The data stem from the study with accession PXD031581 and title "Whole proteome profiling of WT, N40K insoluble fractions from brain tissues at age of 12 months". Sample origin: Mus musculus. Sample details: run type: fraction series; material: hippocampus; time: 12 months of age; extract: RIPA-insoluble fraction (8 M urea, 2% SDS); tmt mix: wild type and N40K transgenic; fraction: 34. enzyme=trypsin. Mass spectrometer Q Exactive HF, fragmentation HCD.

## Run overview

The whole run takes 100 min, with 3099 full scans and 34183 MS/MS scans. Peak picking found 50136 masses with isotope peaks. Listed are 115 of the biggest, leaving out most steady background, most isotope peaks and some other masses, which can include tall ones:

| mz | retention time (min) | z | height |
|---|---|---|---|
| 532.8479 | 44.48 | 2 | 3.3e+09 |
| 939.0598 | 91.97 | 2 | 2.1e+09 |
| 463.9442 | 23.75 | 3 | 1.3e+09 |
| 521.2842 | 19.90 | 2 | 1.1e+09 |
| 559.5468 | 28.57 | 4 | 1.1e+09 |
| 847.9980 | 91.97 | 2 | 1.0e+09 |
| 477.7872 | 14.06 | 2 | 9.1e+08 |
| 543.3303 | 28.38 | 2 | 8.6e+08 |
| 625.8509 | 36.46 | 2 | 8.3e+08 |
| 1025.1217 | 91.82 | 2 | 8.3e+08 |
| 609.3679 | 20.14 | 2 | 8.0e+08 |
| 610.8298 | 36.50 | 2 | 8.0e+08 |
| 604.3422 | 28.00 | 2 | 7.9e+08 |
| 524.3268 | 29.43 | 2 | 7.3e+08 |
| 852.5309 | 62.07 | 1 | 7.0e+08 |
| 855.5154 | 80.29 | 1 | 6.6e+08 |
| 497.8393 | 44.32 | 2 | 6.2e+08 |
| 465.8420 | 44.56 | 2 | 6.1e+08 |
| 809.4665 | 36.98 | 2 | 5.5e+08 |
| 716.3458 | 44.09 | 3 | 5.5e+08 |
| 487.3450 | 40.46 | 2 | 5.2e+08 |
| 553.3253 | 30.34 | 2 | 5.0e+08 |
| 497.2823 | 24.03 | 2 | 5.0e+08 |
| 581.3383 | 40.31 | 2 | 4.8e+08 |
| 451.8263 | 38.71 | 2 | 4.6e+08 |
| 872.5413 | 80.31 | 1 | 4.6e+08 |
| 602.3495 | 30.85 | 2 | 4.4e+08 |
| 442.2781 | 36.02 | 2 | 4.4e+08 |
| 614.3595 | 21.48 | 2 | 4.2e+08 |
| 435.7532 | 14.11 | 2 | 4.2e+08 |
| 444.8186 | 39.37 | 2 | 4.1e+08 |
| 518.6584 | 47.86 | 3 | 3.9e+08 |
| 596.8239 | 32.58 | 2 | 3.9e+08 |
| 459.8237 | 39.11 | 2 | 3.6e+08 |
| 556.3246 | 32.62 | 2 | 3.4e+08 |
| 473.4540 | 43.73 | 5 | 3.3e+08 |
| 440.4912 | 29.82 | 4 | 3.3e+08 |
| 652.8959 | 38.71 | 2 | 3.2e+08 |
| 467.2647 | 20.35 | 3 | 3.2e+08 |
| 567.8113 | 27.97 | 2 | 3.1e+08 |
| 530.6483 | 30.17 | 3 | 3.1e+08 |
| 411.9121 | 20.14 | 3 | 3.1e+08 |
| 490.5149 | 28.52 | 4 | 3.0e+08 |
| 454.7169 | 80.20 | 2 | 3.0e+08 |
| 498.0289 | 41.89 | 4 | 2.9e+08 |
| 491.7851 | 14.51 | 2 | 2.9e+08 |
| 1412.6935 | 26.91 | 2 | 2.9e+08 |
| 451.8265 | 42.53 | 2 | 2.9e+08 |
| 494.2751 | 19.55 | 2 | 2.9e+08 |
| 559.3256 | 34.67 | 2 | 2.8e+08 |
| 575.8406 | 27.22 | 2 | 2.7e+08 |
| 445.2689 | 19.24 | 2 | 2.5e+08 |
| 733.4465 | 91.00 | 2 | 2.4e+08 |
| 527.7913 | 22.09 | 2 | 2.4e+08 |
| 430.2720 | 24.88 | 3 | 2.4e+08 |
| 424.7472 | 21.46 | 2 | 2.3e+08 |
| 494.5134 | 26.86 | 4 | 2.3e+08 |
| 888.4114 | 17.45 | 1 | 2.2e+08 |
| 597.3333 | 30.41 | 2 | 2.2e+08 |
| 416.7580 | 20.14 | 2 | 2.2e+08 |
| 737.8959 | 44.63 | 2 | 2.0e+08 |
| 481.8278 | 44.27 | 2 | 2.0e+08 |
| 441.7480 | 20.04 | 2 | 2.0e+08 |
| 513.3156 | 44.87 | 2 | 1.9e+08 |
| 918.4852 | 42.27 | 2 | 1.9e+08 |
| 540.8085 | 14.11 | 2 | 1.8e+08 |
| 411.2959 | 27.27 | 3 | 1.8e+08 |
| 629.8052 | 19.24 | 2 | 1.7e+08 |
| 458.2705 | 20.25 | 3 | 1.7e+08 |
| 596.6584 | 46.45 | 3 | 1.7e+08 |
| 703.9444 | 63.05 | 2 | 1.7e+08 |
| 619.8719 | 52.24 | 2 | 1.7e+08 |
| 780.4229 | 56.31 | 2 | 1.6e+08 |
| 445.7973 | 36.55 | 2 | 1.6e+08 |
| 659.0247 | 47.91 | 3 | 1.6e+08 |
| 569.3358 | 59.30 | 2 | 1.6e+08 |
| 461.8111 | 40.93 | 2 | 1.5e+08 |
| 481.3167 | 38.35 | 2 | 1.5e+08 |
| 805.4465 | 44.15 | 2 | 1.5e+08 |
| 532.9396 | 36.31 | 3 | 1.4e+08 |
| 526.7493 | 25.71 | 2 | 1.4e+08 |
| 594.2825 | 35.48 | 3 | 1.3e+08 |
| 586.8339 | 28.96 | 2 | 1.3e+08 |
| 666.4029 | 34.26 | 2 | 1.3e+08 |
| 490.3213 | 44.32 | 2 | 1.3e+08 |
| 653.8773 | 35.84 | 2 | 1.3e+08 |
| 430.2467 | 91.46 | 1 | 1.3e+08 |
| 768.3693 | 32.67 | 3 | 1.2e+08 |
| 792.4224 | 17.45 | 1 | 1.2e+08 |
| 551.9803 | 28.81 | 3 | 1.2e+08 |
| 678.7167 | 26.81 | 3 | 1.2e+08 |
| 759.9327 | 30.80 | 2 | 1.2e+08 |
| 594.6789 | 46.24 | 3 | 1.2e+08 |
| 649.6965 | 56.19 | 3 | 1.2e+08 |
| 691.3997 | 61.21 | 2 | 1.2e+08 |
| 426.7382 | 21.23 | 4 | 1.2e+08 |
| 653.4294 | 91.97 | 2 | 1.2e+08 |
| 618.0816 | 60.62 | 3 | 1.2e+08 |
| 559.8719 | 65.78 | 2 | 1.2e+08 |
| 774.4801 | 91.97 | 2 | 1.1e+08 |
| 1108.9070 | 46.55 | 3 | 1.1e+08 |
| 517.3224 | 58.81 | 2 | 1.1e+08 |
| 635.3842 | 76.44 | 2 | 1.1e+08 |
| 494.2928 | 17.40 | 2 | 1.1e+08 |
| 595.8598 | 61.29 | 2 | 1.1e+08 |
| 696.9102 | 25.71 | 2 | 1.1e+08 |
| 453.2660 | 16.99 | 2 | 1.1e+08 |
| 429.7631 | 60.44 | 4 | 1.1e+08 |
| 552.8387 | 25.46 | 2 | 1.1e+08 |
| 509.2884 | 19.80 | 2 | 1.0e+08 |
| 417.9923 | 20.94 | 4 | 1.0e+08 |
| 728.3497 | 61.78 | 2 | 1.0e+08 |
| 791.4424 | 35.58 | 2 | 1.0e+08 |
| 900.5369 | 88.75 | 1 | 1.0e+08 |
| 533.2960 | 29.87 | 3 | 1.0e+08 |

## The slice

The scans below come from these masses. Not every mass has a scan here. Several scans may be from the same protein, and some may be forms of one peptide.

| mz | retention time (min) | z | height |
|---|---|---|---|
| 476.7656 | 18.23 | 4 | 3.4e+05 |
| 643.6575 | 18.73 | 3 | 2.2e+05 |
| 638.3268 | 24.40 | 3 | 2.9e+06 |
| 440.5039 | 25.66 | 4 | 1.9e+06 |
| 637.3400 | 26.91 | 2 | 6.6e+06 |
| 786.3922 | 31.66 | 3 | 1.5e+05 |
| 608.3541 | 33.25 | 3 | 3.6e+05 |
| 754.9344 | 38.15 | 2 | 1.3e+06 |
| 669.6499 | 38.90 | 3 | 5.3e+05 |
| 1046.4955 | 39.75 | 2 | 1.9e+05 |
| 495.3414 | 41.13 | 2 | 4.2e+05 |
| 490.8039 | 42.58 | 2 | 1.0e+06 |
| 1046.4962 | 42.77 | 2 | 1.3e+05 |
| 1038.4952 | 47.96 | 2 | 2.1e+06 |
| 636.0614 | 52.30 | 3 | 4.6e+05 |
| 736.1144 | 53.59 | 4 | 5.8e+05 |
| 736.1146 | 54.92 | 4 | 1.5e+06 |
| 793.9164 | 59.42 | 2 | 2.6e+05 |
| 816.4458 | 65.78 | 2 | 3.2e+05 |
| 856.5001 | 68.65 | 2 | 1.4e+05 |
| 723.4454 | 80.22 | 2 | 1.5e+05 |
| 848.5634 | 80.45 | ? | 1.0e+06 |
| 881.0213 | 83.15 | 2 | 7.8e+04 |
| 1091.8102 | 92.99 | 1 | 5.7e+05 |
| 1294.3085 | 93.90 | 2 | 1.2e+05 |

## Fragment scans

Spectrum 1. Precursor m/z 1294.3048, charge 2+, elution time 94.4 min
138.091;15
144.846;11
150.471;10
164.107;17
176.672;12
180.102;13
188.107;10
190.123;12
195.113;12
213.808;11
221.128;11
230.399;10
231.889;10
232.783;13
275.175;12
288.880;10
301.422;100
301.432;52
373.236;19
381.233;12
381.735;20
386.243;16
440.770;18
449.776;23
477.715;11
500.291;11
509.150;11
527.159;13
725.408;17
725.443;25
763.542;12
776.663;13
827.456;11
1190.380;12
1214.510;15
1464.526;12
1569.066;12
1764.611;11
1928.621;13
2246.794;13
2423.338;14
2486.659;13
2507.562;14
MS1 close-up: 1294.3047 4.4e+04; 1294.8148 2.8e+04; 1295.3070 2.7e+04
Candidate: unidentified

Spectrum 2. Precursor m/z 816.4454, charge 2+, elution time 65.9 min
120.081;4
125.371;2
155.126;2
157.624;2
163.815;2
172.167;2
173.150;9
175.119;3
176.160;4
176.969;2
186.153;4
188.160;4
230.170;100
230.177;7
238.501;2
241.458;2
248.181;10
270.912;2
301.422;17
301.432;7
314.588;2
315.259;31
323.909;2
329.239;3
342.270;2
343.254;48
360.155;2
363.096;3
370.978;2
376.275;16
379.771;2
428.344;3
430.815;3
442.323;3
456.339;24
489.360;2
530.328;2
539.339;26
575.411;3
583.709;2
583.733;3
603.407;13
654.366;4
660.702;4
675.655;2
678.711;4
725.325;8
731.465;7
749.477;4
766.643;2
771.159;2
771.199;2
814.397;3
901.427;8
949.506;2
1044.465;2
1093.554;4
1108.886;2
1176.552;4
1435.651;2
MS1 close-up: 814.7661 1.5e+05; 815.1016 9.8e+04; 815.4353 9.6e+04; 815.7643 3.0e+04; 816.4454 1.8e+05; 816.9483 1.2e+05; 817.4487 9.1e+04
Candidate: (tmt)-LIFQSC(cam)DYK(tmt) (very high, 99%)
From: Ankyrin repeat and sterile alpha motif domain-containing protein 1B (Anks1b, Q8BIZ1)
Ions assigned:
y1: 376.275
y2: 539.339
y3: 654.366
y4: 814.397
y5: 901.427
y7: 1176.552
b1: 343.254
b2: 456.339
b3: 603.407
b4: 731.465
b7: 1093.554
a1: 315.259
a2: 428.344
a3: 575.411
int(SC(cam)D): 363.096
F immonium: 120.081
intact tag: 230.170

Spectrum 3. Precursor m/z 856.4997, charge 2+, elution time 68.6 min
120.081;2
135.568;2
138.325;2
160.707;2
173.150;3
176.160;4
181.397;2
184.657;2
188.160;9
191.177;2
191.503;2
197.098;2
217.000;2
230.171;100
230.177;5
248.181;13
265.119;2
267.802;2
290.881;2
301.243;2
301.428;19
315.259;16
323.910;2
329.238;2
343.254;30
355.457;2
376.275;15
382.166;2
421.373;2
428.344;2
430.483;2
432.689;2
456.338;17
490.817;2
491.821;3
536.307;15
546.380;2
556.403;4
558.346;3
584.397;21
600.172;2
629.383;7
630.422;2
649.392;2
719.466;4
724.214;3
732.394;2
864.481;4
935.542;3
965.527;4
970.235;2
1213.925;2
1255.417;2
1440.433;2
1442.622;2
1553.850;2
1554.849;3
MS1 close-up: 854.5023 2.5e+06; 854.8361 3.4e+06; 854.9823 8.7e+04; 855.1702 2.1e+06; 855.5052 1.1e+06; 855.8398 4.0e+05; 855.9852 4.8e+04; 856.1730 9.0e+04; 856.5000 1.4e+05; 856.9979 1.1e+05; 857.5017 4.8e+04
Candidate: (tmt)-LLQYTSQIC(cam)K(tmt) (very high, 99%)
From: Tyrosine-protein kinase JAK2 (Jak2, Q62120)
Ions assigned:
y1: 376.275
y2: 536.307
y3: 649.392
y5: 864.481
y6: 965.527
b1: 343.254
b2: 456.338
b3: 584.397
b6: 935.542
a1: 315.259
a2: 428.344
a3: 556.403
intact tag: 230.171

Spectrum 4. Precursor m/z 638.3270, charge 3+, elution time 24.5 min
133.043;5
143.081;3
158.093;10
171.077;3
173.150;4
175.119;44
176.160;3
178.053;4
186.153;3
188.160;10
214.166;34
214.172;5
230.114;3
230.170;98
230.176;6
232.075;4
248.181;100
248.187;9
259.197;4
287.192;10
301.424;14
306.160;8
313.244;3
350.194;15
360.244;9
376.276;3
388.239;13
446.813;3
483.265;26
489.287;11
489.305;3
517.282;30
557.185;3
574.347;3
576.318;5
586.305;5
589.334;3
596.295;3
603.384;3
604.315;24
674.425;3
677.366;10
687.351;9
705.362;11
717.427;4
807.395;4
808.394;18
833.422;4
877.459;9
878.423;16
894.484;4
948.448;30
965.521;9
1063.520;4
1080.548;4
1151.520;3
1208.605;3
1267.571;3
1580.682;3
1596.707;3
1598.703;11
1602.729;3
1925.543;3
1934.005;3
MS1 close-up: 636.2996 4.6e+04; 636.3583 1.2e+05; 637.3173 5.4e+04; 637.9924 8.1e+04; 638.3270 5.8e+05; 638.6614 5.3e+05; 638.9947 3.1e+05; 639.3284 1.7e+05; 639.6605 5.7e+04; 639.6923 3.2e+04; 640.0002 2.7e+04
Candidate: (tmt)-GTESTQDAC(cam)AK(tmt)MR (very high, 99%)
From: Ankyrin repeat and sterile alpha motif domain-containing protein 1B (Anks1b, Q8BIZ1) (or a close relative)
Ions assigned:
y1: 175.119
y2: 306.160
y5: 894.484
y6: 965.521
y6²⁺: 483.265
y7: 1080.548
y8: 1208.605
b1: 287.192
b2: 388.239
b3: 517.282
b4: 604.315
b5: 705.362
b6: 833.422
b7: 948.448
y1-NH3: 158.093
y4-NH3: 717.427
y5-NH3: 877.459
y7-NH3: 1063.520
y8-NH3²⁺: 596.295
b4-H2O: 586.305
b5-H2O: 687.351
a1: 259.197
a2: 360.244
a3: 489.287
a4: 576.318
a5: 677.366
int(C(cam)AK(tmt)): 589.334
C(cam) immonium: 133.043
intact tag: 230.170

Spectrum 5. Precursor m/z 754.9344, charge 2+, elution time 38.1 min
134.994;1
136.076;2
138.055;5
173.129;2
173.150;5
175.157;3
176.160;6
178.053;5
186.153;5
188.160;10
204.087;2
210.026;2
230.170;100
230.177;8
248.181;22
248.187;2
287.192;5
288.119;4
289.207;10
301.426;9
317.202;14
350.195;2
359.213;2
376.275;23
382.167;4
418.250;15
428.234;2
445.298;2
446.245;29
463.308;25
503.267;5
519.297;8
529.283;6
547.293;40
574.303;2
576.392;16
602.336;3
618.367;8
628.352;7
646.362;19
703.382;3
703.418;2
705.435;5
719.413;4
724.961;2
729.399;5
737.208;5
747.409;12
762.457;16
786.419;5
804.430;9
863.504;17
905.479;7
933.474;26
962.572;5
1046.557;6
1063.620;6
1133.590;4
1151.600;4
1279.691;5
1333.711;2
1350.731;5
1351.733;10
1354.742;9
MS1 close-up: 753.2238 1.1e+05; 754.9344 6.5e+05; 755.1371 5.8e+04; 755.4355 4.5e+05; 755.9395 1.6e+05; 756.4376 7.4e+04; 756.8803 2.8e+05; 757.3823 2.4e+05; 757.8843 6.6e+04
Candidate: (tmt)-SETVTGELSK(tmt) (very high, 99%)
From: Ankyrin repeat and sterile alpha motif domain-containing protein 1B (Anks1b, Q8BIZ1)
Ions assigned:
y1: 376.275
y2: 463.308
y3: 576.392
y4: 705.435
y5: 762.457
y6: 863.504
y7: 962.572
y8: 1063.620
b1: 317.202
b2: 446.245
b3: 547.293
b4: 646.362
b5: 747.409
b6: 804.430
b7: 933.474
b8: 1046.557
b9: 1133.590
y2-H2O: 445.298
b2-H2O: 428.234
b3-H2O: 529.283
b4-H2O: 628.352
b5-H2O: 729.399
b6-H2O: 786.419
a1: 289.207
a2: 418.250
a3: 519.297
a4: 618.367
a5: 719.413
a7: 905.479
int(TGE): 288.119
intact tag: 230.170

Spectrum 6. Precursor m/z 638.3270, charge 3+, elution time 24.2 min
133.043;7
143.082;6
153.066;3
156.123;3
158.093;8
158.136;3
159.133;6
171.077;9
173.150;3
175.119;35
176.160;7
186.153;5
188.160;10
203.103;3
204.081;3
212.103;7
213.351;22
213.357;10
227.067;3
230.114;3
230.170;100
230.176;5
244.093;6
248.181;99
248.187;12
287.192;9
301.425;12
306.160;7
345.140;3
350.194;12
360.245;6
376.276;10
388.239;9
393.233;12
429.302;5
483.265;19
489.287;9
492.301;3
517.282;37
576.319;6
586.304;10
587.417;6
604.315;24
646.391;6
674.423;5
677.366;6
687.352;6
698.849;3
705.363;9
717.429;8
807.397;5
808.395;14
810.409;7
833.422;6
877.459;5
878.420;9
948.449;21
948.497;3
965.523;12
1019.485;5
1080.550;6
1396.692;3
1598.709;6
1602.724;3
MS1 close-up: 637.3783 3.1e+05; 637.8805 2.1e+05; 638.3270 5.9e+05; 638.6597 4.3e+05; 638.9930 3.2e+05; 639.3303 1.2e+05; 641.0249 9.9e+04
Same precursor as scan 4 and at about the same time. The peaks in common include that scan's b5, b6, b7, y1, y2, y6, y6²⁺ and y7.
Candidate: (tmt)-GTESTQDAC(cam)AK(tmt)MR (very high, 99%)
From: Ankyrin repeat and sterile alpha motif domain-containing protein 1B (Anks1b, Q8BIZ1) (or a close relative)
Ions assigned:
y1: 175.119
y2: 306.160
y6: 965.523
y6²⁺: 483.265
y7: 1080.550
y10: 1396.692
y10²⁺: 698.849
b1: 287.192
b2: 388.239
b3: 517.282
b4: 604.315
b5: 705.363
b6: 833.422
b7: 948.449
b8: 1019.485
y1-NH3: 158.093
y3-NH3: 646.391
y4-NH3: 717.429
y5-NH3: 877.459
y6-NH3: 948.497
b4-H2O: 586.304
b5-H2O: 687.352
a2: 360.245
a3: 489.287
a4: 576.319
a5: 677.366
int(TQD): 345.140
C(cam) immonium: 133.043
intact tag: 230.170

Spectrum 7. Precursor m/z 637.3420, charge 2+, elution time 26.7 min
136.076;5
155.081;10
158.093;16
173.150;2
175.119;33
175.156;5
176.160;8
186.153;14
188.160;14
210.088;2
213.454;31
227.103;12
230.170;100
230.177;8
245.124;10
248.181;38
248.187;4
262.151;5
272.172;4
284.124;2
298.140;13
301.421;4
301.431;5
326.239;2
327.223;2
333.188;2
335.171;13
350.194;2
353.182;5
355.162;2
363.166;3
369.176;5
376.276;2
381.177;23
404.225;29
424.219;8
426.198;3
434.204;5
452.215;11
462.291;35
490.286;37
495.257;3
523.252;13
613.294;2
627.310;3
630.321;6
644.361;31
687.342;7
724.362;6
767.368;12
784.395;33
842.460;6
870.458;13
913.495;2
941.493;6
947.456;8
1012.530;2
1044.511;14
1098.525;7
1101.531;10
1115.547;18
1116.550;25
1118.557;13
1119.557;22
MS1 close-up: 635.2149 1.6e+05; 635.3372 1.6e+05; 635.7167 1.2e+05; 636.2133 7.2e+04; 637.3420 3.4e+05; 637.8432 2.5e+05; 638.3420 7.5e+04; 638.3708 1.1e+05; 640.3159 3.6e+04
Candidate: unidentified

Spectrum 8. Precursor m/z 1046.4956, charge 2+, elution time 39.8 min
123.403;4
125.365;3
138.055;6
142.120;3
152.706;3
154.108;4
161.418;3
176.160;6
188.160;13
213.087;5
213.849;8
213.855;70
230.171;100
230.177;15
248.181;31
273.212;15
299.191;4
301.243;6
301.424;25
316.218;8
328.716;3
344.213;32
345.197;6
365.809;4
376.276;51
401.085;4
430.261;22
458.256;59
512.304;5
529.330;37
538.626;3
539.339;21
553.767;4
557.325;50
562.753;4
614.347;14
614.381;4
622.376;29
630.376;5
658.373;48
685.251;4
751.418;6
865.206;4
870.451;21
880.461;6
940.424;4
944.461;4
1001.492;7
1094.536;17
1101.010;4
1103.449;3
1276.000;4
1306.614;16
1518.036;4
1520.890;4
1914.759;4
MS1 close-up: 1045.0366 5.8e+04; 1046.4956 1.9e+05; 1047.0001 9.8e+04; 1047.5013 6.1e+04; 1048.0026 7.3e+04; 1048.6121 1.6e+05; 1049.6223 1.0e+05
Candidate: (tmt)-NNVTPDMM(ox)EEM(ox)YK(tmt) (very high, 98%)
From: Large ribosomal subunit protein uL18 (Rpl5, P47962)
Ions assigned:
y1: 376.276
y2: 539.339
y5: 944.461
b1: 344.213
b2: 458.256
b3: 557.325
b4: 658.373
b6: 870.451
b7: 1001.492
y3-CH4SO: 622.376
y4-CH4SO: 751.418
y5-CH4SO: 880.461
a1: 316.218
a2: 430.261
a3: 529.330
a4: 630.376
int(PD): 213.087
intact tag: 230.171

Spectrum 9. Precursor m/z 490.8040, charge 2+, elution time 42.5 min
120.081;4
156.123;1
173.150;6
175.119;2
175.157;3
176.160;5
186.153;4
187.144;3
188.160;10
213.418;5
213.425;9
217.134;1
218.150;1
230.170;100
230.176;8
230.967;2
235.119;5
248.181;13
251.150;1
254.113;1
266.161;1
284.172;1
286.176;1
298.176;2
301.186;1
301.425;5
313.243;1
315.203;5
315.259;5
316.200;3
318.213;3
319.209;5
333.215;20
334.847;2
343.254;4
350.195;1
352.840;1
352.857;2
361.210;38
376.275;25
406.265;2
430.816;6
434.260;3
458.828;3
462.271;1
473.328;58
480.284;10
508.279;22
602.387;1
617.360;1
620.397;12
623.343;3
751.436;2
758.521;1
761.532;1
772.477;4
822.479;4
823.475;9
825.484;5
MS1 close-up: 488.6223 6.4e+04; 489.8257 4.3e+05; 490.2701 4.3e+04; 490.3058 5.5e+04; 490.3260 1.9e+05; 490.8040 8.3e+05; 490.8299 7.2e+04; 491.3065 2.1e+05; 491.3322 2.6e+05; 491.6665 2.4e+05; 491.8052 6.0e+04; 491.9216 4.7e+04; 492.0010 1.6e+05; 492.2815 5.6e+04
Candidate: no peptide assigned

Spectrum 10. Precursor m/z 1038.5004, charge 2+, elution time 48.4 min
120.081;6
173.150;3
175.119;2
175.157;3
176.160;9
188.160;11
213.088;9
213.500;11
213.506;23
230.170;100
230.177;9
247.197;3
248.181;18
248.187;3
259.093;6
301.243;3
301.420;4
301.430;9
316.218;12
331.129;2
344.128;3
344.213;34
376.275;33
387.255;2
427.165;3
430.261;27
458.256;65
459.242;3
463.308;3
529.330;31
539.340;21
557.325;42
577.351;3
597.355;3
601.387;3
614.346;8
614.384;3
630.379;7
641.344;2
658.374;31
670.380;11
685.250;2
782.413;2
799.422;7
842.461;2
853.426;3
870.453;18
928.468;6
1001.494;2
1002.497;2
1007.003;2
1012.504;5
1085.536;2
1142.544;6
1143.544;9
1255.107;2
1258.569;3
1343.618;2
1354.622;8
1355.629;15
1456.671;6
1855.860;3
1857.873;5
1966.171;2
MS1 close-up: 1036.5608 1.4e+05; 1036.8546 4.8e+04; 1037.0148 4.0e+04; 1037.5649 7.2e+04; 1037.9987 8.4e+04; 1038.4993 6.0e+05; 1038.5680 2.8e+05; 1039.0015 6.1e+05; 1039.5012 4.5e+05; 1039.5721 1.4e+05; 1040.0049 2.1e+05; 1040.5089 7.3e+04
Relative to scan 8, the neutral mass is about 15.99 Da lighter. Recurring here: scan 8's b1, b2, b3, b4, b6, b7, y1 and y2. Moved by the same mass: scan 8's y5 to 928.468.
Candidate: (tmt)-NNVTPDMM(ox)EEMYK(tmt) (high, 95%); (tmt)-NNVTPDM(ox)MEEMYK(tmt) (very low, 5%)
The site of the modification is ambiguous.
From: Large ribosomal subunit protein uL18 (Rpl5, P47962)
Ions assigned under the best match:
y1: 376.275
y2: 539.340
y3: 670.380
y4: 799.422
y5: 928.468
b1: 344.213
b2: 458.256
b3: 557.325
b4: 658.374
b6: 870.453
b7: 1001.494
y7-CH4SO: 1142.544
y9-CH4SO: 1354.622
b4-NH3: 641.344
b6-NH3: 853.426
a1: 316.218
a2: 430.261
a3: 529.330
a4: 630.379
a6: 842.461
int(PD): 213.088
int(EE): 259.093
int(PDM): 344.128
intact tag: 230.170
b7 iso1: 1002.497

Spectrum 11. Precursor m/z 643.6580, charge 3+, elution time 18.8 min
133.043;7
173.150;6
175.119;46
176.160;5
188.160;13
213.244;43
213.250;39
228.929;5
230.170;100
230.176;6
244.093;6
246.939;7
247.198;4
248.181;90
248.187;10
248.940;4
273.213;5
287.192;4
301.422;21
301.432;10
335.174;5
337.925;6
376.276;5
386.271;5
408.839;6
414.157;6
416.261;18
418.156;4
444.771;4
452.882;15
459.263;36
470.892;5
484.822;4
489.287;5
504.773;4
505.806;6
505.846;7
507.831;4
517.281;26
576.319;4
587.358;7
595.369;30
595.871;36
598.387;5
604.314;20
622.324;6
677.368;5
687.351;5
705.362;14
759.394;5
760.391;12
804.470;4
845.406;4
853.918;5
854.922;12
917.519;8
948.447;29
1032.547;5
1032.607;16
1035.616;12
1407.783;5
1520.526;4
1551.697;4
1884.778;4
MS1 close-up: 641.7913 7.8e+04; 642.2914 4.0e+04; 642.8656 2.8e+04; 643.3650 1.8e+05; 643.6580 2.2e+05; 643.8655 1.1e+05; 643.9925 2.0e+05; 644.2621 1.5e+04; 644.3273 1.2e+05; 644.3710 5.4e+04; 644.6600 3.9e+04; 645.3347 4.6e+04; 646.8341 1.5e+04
Relative to scan 4, this peptide measures about 15.99 Da heavier. Shared peaks include scan 4's b1, b3, b4, b5, b7 and y1.
Candidate: (tmt)-GTESTQDAC(cam)AK(tmt)M(ox)R (very high, 99%)
From: Ankyrin repeat and sterile alpha motif domain-containing protein 1B (Anks1b, Q8BIZ1) (or a close relative)
Ions assigned:
y1: 175.119
b1: 287.192
b3: 517.281
b4: 604.314
b5: 705.362
b7: 948.447
y6-CH4SO: 917.519
y7-CH4SO: 1032.547
b5-H2O: 687.351
a3: 489.287
a4: 576.319
a5: 677.368
precursor-CH4SO³⁺: 622.324
C(cam) immonium: 133.043
intact tag: 230.170

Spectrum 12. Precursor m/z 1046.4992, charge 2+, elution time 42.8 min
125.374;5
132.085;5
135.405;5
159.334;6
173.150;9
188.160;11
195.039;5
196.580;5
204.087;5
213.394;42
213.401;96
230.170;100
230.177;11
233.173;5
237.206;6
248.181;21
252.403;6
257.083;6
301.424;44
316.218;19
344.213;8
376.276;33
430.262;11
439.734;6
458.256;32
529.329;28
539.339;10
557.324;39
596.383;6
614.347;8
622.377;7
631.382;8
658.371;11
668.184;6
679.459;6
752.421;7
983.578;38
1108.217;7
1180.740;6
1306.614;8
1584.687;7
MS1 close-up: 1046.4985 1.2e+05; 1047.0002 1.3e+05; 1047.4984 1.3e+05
Candidate: (tmt)-NNVTPDM(ox)MEEM(ox)YK(tmt) (very low, 35%); (tmt)-NNVTPDM(ox)M(ox)EEMYK(tmt) (very low, 30%); (tmt)-NNVTPDMM(ox)EEM(ox)YK(tmt) (very low, 30%)
The site of the modification is ambiguous.
From: Large ribosomal subunit protein uL18 (Rpl5, P47962)
Ions assigned under the best match:
y1: 376.276
y2: 539.339
b1: 344.213
b2: 458.256
b3: 557.324
b4: 658.371
y3-CH4SO: 622.377
a1: 316.218
a2: 430.262
a3: 529.329
intact tag: 230.170

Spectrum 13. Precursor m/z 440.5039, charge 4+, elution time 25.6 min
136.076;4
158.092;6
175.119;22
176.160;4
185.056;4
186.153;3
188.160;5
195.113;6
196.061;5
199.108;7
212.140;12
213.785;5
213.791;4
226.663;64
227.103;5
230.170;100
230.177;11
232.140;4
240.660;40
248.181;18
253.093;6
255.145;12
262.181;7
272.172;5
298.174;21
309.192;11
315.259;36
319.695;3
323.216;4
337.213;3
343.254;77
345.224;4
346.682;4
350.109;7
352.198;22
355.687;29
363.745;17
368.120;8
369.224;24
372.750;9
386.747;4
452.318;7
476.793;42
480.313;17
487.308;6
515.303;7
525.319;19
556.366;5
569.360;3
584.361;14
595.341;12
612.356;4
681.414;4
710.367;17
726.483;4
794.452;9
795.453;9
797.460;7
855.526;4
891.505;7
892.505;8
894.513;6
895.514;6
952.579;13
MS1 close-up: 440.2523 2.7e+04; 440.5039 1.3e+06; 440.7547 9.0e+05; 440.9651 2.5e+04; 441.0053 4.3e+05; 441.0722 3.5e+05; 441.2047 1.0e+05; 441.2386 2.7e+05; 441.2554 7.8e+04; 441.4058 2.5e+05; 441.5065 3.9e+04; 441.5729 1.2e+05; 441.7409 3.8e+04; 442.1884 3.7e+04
Candidate: (tmt)-LHDDPPQ(deam)K(tmt)PPR (very high, 99%)
From: Ankyrin repeat and sterile alpha motif domain-containing protein 1B (Anks1b, Q8BIZ1)
Ions assigned:
y1: 175.119
y2: 272.172
y3: 369.224
y4: 726.483
y4²⁺: 363.745
y5: 855.526
y6: 952.579
y6²⁺: 476.793
y7²⁺: 525.319
b1: 343.254
b2: 480.313
b2²⁺: 240.660
b3: 595.341
b3²⁺: 298.174
b4: 710.367
b4²⁺: 355.687
y1-NH3: 158.092
y2-NH3: 255.145
y3-NH3: 352.198
b4-H2O²⁺: 346.682
a1: 315.259
a2: 452.318
int(PP): 195.113
int(PQ(deam)-CO): 199.108
int(PQ(deam)): 227.103
int(HD): 253.093
int(HDD): 368.120
int(Q(deam)K(tmt)): 487.308
int(PQ(deam)K(tmt)): 584.361
int(PPQ(deam)K(tmt)): 681.414
intact tag: 230.170

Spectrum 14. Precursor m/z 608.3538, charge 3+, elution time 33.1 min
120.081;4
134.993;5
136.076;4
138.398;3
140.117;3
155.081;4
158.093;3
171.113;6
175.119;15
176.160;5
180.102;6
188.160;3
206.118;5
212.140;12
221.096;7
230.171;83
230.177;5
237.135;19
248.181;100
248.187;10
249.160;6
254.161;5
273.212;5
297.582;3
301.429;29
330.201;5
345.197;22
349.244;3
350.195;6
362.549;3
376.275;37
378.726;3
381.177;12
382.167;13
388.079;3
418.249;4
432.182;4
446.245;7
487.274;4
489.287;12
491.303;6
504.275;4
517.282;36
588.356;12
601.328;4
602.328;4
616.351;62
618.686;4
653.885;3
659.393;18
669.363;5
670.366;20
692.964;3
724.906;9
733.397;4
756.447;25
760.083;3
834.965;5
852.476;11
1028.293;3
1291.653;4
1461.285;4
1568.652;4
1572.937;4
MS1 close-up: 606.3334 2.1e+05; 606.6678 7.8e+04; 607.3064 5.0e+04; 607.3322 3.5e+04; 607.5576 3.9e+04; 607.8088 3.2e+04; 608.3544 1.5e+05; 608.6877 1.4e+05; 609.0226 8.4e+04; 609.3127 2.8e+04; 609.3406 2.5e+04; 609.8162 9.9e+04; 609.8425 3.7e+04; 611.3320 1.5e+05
Candidate: (tmt)-DTAVPRPTPPADK(tmt) (very high, 99%)
From: Phosphatidylinositol 4,5-bisphosphate 5-phosphatase A (Inpp5j, P59644)
Ions assigned:
y1: 376.275
y2: 491.303
y4: 659.393
y4²⁺: 330.201
y5: 756.447
y5²⁺: 378.726
y10²⁺: 653.885
b1: 345.197
b2: 446.245
b3: 517.282
b4: 616.351
b6-NH3: 852.476
a2: 418.249
a3: 489.287
a4: 588.356
int(PPAD): 381.177
intact tag: 230.171

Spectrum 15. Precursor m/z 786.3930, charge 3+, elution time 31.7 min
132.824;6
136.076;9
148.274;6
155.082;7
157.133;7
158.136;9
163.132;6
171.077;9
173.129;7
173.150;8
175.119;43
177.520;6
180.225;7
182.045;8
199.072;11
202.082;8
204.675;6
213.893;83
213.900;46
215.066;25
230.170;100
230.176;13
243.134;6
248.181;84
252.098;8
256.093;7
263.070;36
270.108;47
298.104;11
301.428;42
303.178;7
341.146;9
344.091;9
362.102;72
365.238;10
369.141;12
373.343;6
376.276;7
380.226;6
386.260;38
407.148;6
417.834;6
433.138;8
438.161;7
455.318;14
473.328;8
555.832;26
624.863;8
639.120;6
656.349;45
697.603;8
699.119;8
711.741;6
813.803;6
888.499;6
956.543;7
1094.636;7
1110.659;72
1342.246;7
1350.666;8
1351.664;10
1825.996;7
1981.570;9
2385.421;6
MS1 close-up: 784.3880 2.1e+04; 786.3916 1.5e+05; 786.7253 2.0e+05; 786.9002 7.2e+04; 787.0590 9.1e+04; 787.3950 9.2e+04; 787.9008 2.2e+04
Candidate: (ac)-GDM(ox)ANSSIEFHPK(tmt)PQQQR (high, 90%)
From: Calcium-transporting ATPase (Atp2b3, Q0VF55)
Ions assigned:
y1: 175.119
y2: 303.178
y5: 656.349
y7: 1110.659
y7²⁺: 555.832
b2: 215.066
b3: 362.102
b4: 433.138
b3-CH4SO: 298.104
b3-H2O: 344.091
b4-CH4SO: 369.141
intact tag: 230.170

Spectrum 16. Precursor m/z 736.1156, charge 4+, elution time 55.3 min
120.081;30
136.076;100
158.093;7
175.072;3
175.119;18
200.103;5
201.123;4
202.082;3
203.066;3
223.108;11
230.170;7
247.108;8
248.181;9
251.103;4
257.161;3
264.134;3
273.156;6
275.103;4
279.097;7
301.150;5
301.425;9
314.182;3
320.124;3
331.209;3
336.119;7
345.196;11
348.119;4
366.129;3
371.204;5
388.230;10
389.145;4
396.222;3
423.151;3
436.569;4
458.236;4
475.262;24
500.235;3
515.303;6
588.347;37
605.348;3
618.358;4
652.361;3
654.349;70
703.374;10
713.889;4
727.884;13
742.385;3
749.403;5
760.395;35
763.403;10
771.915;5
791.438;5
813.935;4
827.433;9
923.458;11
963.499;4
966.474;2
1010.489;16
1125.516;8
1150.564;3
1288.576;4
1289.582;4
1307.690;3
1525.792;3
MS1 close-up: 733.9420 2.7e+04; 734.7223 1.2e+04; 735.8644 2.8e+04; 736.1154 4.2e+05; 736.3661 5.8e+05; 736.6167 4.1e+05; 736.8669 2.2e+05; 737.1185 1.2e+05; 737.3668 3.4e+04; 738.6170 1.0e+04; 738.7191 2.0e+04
Candidate: (tmt)-N(deam)GLHRPVSTDFAQYNSYGDISGGVR as its M+1 isotope (high, 90%)
From: Actin-binding LIM protein 1 (Ablim1, Q8K4G5)
Ions assigned:
y1: 175.119
y3: 331.209
y4: 388.230
y5: 475.262
y6: 588.347
y7: 703.374
y8: 760.395
y9: 923.458
y10: 1010.489
b1: 345.196
b3: 515.303
b4: 652.361
b10: 1307.690
b10²⁺: 654.349
b10³⁺: 436.569
b11²⁺: 727.884
b12: 1525.792
b12²⁺: 763.403
b13²⁺: 827.433
y1-NH3: 158.093
y2-NH3: 257.161
y3-NH3: 314.182
y4-NH3: 371.204
y5-NH3: 458.236
y8-H2O: 742.385
b5-NH3: 791.438
b5-NH3²⁺: 396.222
int(AQ): 200.103
int(IS): 201.123
int(NS): 202.082
int(SY-CO): 223.108
int(SY): 251.103
int(SGGV): 301.150
int(YGD): 336.119
int(SYGD): 423.151
int(PVSTD): 500.235
F immonium: 120.081
Y immonium: 136.076
intact tag: 230.170

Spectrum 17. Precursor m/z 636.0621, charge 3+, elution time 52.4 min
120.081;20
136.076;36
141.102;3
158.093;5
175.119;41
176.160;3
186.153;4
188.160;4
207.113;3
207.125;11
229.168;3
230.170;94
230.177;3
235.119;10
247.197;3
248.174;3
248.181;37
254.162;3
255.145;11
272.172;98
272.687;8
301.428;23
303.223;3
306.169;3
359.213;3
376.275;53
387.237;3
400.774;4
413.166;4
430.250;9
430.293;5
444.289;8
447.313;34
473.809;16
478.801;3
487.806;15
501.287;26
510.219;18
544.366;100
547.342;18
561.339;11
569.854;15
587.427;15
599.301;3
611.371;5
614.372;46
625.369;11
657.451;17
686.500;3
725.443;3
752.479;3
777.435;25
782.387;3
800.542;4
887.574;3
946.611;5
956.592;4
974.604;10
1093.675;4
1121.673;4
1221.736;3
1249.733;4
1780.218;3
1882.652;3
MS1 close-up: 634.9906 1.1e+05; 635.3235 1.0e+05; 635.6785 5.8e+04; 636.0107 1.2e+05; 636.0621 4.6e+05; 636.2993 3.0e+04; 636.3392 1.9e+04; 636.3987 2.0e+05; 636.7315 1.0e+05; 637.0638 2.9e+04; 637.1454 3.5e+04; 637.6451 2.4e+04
Candidate: (tmt)-K(tmt)VNSSFQLPAK(tmt) (very high, 99%)
From: Phosphatidylinositol 4,5-bisphosphate 5-phosphatase A (Inpp5j, P59644)
Ions assigned:
y1: 376.275
y2: 447.313
y3: 544.366
y3²⁺: 272.687
y4: 657.451
b1: 587.427
b2: 686.500
b3: 800.542
b3²⁺: 400.774
b4: 887.574
b4²⁺: 444.289
b5: 974.604
b5²⁺: 487.806
b6: 1121.673
b6²⁺: 561.339
b7: 1249.733
b7²⁺: 625.369
b5-H2O: 956.592
b5-H2O²⁺: 478.801
a5: 946.611
a6: 1093.675
a7: 1221.736
F immonium: 120.081
intact tag: 230.170

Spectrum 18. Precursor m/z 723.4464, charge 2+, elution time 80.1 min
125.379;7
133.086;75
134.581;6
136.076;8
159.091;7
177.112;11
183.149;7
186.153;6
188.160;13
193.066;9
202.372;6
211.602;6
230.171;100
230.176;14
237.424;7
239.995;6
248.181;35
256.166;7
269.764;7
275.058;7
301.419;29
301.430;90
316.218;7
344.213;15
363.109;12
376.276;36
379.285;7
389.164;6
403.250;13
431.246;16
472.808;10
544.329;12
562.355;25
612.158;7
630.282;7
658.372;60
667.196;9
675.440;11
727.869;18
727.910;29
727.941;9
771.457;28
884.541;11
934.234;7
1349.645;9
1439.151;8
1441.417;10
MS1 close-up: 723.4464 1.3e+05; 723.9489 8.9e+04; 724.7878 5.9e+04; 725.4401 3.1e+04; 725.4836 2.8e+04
Candidate: (tmt)-NSINILWK(tmt) (very high, 99%)
From: Tyrosine-protein kinase JAK2 (Jak2, Q62120)
Ions assigned:
y1: 376.276
y2: 562.355
y3: 675.440
b1: 344.213
b2: 431.246
b3: 544.329
b4: 658.372
b5: 771.457
b6: 884.541
a1: 316.218
a2: 403.250
W immonium: 159.091
intact tag: 230.171

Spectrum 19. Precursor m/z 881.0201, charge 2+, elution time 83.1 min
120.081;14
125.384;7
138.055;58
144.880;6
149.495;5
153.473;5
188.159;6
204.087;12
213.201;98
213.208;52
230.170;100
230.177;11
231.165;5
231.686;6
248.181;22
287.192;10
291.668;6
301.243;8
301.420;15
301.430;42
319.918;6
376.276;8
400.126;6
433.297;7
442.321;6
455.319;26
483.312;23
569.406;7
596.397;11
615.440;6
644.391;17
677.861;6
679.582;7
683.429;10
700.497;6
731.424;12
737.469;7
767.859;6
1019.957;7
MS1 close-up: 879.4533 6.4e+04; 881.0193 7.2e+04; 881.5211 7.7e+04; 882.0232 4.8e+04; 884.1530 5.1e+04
Candidate: (tmt)-GPVLSLSFSPNGK(tmt) (very high, 99%)
From: TAF5-like RNA polymerase II p300/CBP-associated factor-associated factor 65 kDa subunit 5L (Taf5l, Q91WQ5)
Ions assigned:
y1: 376.276
y2: 433.297
y4: 644.391
y5: 731.424
b1: 287.192
b3: 483.312
b4: 596.397
b5: 683.429
a3: 455.319
F immonium: 120.081
intact tag: 230.170

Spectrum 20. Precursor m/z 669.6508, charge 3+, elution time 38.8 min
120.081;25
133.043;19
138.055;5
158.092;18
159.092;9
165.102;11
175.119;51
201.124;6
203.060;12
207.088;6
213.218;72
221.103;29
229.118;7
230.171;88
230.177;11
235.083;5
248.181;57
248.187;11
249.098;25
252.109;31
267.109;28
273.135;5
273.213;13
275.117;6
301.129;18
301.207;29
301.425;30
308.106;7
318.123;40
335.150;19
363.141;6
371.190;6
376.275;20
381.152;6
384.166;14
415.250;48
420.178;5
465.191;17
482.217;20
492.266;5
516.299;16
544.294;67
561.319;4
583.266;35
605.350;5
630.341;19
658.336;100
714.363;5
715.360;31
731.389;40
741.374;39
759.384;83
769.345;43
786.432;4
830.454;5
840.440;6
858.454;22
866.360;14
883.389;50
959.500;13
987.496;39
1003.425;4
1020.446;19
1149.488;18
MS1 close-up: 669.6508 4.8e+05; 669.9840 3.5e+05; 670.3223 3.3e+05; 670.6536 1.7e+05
Candidate: (tmt)-ANENTVEHNWTFC(cam)R (very high, 99%)
From: BTB/POZ domain-containing protein KCTD6 (Kctd6, Q8BNL5)
Ions assigned:
y1: 175.119
y2: 335.150
y3: 482.217
y4: 583.266
y5: 769.345
y6: 883.389
y7: 1020.446
y8: 1149.488
b1: 301.207
b2: 415.250
b3: 544.294
b4: 658.336
b5: 759.384
b6: 858.454
b7: 987.496
y1-NH3: 158.092
y2-NH3: 318.123
y3-NH3: 465.191
y6-NH3: 866.360
y7-NH3: 1003.425
b5-H2O: 741.374
b6-H2O: 840.440
a1: 273.213
a3: 516.299
a4: 630.341
a5: 731.389
a6: 830.454
a7: 959.500
int(TV): 201.124
int(VE): 229.118
int(EH-H2O): 249.098
int(HN): 252.109
int(EH): 267.109
int(NW-CO): 273.135
int(NW): 301.129
int(FC(cam)): 308.106
int(EHN-H2O): 363.141
int(EHN): 381.152
F immonium: 120.081
C(cam) immonium: 133.043
W immonium: 159.092
intact tag: 230.171

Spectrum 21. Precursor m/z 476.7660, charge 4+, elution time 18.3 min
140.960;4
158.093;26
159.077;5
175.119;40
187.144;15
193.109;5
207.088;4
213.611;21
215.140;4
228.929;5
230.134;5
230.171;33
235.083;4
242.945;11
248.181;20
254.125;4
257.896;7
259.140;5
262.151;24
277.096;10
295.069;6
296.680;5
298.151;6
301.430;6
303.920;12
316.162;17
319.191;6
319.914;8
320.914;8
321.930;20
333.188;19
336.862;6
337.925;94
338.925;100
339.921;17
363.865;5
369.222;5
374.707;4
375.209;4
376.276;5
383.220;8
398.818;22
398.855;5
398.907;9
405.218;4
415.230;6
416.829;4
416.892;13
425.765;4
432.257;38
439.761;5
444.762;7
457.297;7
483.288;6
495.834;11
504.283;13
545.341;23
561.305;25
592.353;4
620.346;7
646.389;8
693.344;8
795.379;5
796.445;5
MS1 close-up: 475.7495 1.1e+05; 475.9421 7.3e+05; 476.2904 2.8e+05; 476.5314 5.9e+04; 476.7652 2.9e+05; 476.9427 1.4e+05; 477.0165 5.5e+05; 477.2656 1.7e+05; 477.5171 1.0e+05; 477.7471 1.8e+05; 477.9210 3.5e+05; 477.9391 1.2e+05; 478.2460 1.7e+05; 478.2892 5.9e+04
Candidate: (tmt)-RNHQLENHTIVGTR (very high, 99%)
From: Ankyrin repeat and sterile alpha motif domain-containing protein 1B (Anks1b, Q8BIZ1)
Ions assigned:
y1: 175.119
y3: 333.188
y4: 432.257
y5: 545.341
y6: 646.389
b3²⁺: 319.191
b4²⁺: 383.220
b5²⁺: 439.761
b6²⁺: 504.283
b7²⁺: 561.305
y1-NH3: 158.093
y2-NH3: 259.140
y3-NH3: 316.162
y4-NH3: 415.230
b2-NH3: 483.288
b3-NH3: 620.346
b4-NH3²⁺: 374.707
intact tag: 230.171

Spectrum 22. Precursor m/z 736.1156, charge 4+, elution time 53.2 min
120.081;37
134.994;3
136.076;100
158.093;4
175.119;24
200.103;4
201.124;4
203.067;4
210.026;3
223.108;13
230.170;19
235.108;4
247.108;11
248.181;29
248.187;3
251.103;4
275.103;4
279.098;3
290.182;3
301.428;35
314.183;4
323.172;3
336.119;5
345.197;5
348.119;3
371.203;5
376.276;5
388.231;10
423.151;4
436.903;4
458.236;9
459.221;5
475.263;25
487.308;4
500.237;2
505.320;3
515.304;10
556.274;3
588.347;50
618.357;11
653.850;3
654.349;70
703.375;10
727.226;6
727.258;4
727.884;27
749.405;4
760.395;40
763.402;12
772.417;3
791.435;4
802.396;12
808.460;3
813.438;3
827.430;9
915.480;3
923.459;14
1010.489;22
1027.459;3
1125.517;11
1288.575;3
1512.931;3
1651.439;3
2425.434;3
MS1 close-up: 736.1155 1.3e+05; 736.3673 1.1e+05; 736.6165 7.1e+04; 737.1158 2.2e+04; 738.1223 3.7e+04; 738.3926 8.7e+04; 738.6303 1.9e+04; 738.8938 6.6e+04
Candidate: (tmt)-N(deam)GLHRPVSTDFAQYNSYGDISGGVR as its M+1 isotope (high, 90%)
From: Actin-binding LIM protein 1 (Ablim1, Q8K4G5)
Ions assigned:
y1: 175.119
y4: 388.231
y5: 475.263
y6: 588.347
y7: 703.375
y8: 760.395
y9: 923.459
y10: 1010.489
b1: 345.197
b3: 515.304
b5: 808.460
b10²⁺: 654.349
b11²⁺: 727.884
b12²⁺: 763.402
b13²⁺: 827.430
y1-NH3: 158.093
y3-NH3: 314.183
y4-NH3: 371.203
y5-NH3: 458.236
b5-NH3: 791.435
a3: 487.308
int(AQ): 200.103
int(IS): 201.124
int(SY-CO): 223.108
int(SY): 251.103
int(YGD): 336.119
int(SYGD): 423.151
int(PVSTD): 500.237
F immonium: 120.081
Y immonium: 136.076
intact tag: 230.170

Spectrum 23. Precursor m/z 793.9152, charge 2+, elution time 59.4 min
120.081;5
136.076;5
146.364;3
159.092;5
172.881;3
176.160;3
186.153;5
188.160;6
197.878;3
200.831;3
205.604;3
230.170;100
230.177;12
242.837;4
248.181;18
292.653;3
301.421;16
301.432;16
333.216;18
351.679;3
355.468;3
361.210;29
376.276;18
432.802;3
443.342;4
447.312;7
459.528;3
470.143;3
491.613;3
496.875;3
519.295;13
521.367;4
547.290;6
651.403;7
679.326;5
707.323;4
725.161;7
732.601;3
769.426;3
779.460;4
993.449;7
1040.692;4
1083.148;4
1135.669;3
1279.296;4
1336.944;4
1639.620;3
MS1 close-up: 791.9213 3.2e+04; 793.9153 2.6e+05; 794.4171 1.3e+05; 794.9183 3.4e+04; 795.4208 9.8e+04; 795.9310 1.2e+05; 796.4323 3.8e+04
Candidate: (tmt)-MWC(cam)TQGFAK(tmt) (very high, 99%)
From: Oxysterol-binding protein (Osbpl7, A2A716)
Ions assigned:
y1: 376.276
y2: 447.312
y4: 651.403
y5: 779.460
b1: 361.210
b2: 547.290
b3: 707.323
b6: 993.449
a1: 333.216
a2: 519.295
a3: 679.326
F immonium: 120.081
W immonium: 159.092
intact tag: 230.170

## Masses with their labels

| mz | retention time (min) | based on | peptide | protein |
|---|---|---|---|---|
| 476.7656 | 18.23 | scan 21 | (tmt)-RNHQLENHTIVGTR | Anks1b |
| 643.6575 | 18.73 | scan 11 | (tmt)-GTESTQDAC(cam)AK(tmt)M(ox)R | Anks1b (or a close relative) |
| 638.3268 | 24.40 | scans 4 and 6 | (tmt)-GTESTQDAC(cam)AK(tmt)MR | Anks1b (or a close relative) |
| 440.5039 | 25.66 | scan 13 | (tmt)-LHDDPPQ(deam)K(tmt)PPR | Anks1b |
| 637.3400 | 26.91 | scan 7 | unknown | - |
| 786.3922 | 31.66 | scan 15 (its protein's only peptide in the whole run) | (ac)-GDM(ox)ANSSIEFHPK(tmt)PQQQR | Atp2b3 (rests on one peptide) |
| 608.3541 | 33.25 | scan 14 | (tmt)-DTAVPRPTPPADK(tmt) | Inpp5j |
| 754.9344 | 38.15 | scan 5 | (tmt)-SETVTGELSK(tmt) | Anks1b |
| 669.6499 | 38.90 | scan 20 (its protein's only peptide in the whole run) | (tmt)-ANENTVEHNWTFC(cam)R | Kctd6 (rests on one peptide) |
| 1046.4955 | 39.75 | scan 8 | (tmt)-NNVTPDMM(ox)EEM(ox)YK(tmt) | Rpl5 |
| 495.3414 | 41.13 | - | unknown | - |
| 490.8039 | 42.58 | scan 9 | unknown | - |
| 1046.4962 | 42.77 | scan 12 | (tmt)-NNVTPDM(ox)MEEM(ox)YK(tmt) (site uncertain) | Rpl5 |
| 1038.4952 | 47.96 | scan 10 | (tmt)-NNVTPDMM(ox)EEMYK(tmt) (site uncertain) | Rpl5 |
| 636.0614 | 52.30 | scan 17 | (tmt)-K(tmt)VNSSFQLPAK(tmt) | Inpp5j |
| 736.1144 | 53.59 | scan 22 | (tmt)-N(deam)GLHRPVSTDFAQYNSYGDISGGVR as its M+1 isotope | Ablim1 |
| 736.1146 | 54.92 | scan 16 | (tmt)-N(deam)GLHRPVSTDFAQYNSYGDISGGVR as its M+1 isotope | Ablim1 |
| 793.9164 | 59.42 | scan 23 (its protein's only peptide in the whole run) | (tmt)-MWC(cam)TQGFAK(tmt) | Osbpl7 (rests on one peptide) |
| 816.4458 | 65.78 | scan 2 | (tmt)-LIFQSC(cam)DYK(tmt) | Anks1b |
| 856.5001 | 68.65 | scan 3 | (tmt)-LLQYTSQIC(cam)K(tmt) | Jak2 |
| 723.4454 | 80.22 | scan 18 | (tmt)-NSINILWK(tmt) | Jak2 |
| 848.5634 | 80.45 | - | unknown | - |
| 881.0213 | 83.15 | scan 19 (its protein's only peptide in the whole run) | (tmt)-GPVLSLSFSPNGK(tmt) | Taf5l (rests on one peptide) |
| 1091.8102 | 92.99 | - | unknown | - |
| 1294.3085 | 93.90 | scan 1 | unknown | - |

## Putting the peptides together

- Scans 2, 4, 5, 6, 11, 13 and 21: 5 peptides of Ankyrin repeat and sterile alpha motif domain-containing protein 1B (Anks1b, Q8BIZ1). These scans cover residues 321-330, 677-690, 946-956, 1054-1062 and 1076-1088 of its 1259 residues. 1 of the peptides could also come from a close relative.
- Scans 3 and 18: 2 peptides of Tyrosine-protein kinase JAK2 (Jak2, Q62120). These scans cover residues 643-650 and 953-962 of its 1132 residues.
- Scans 14 and 17: 2 peptides of Phosphatidylinositol 4,5-bisphosphate 5-phosphatase A (Inpp5j, P59644). These scans cover residues 36-46 and 240-252 of its 1003 residues.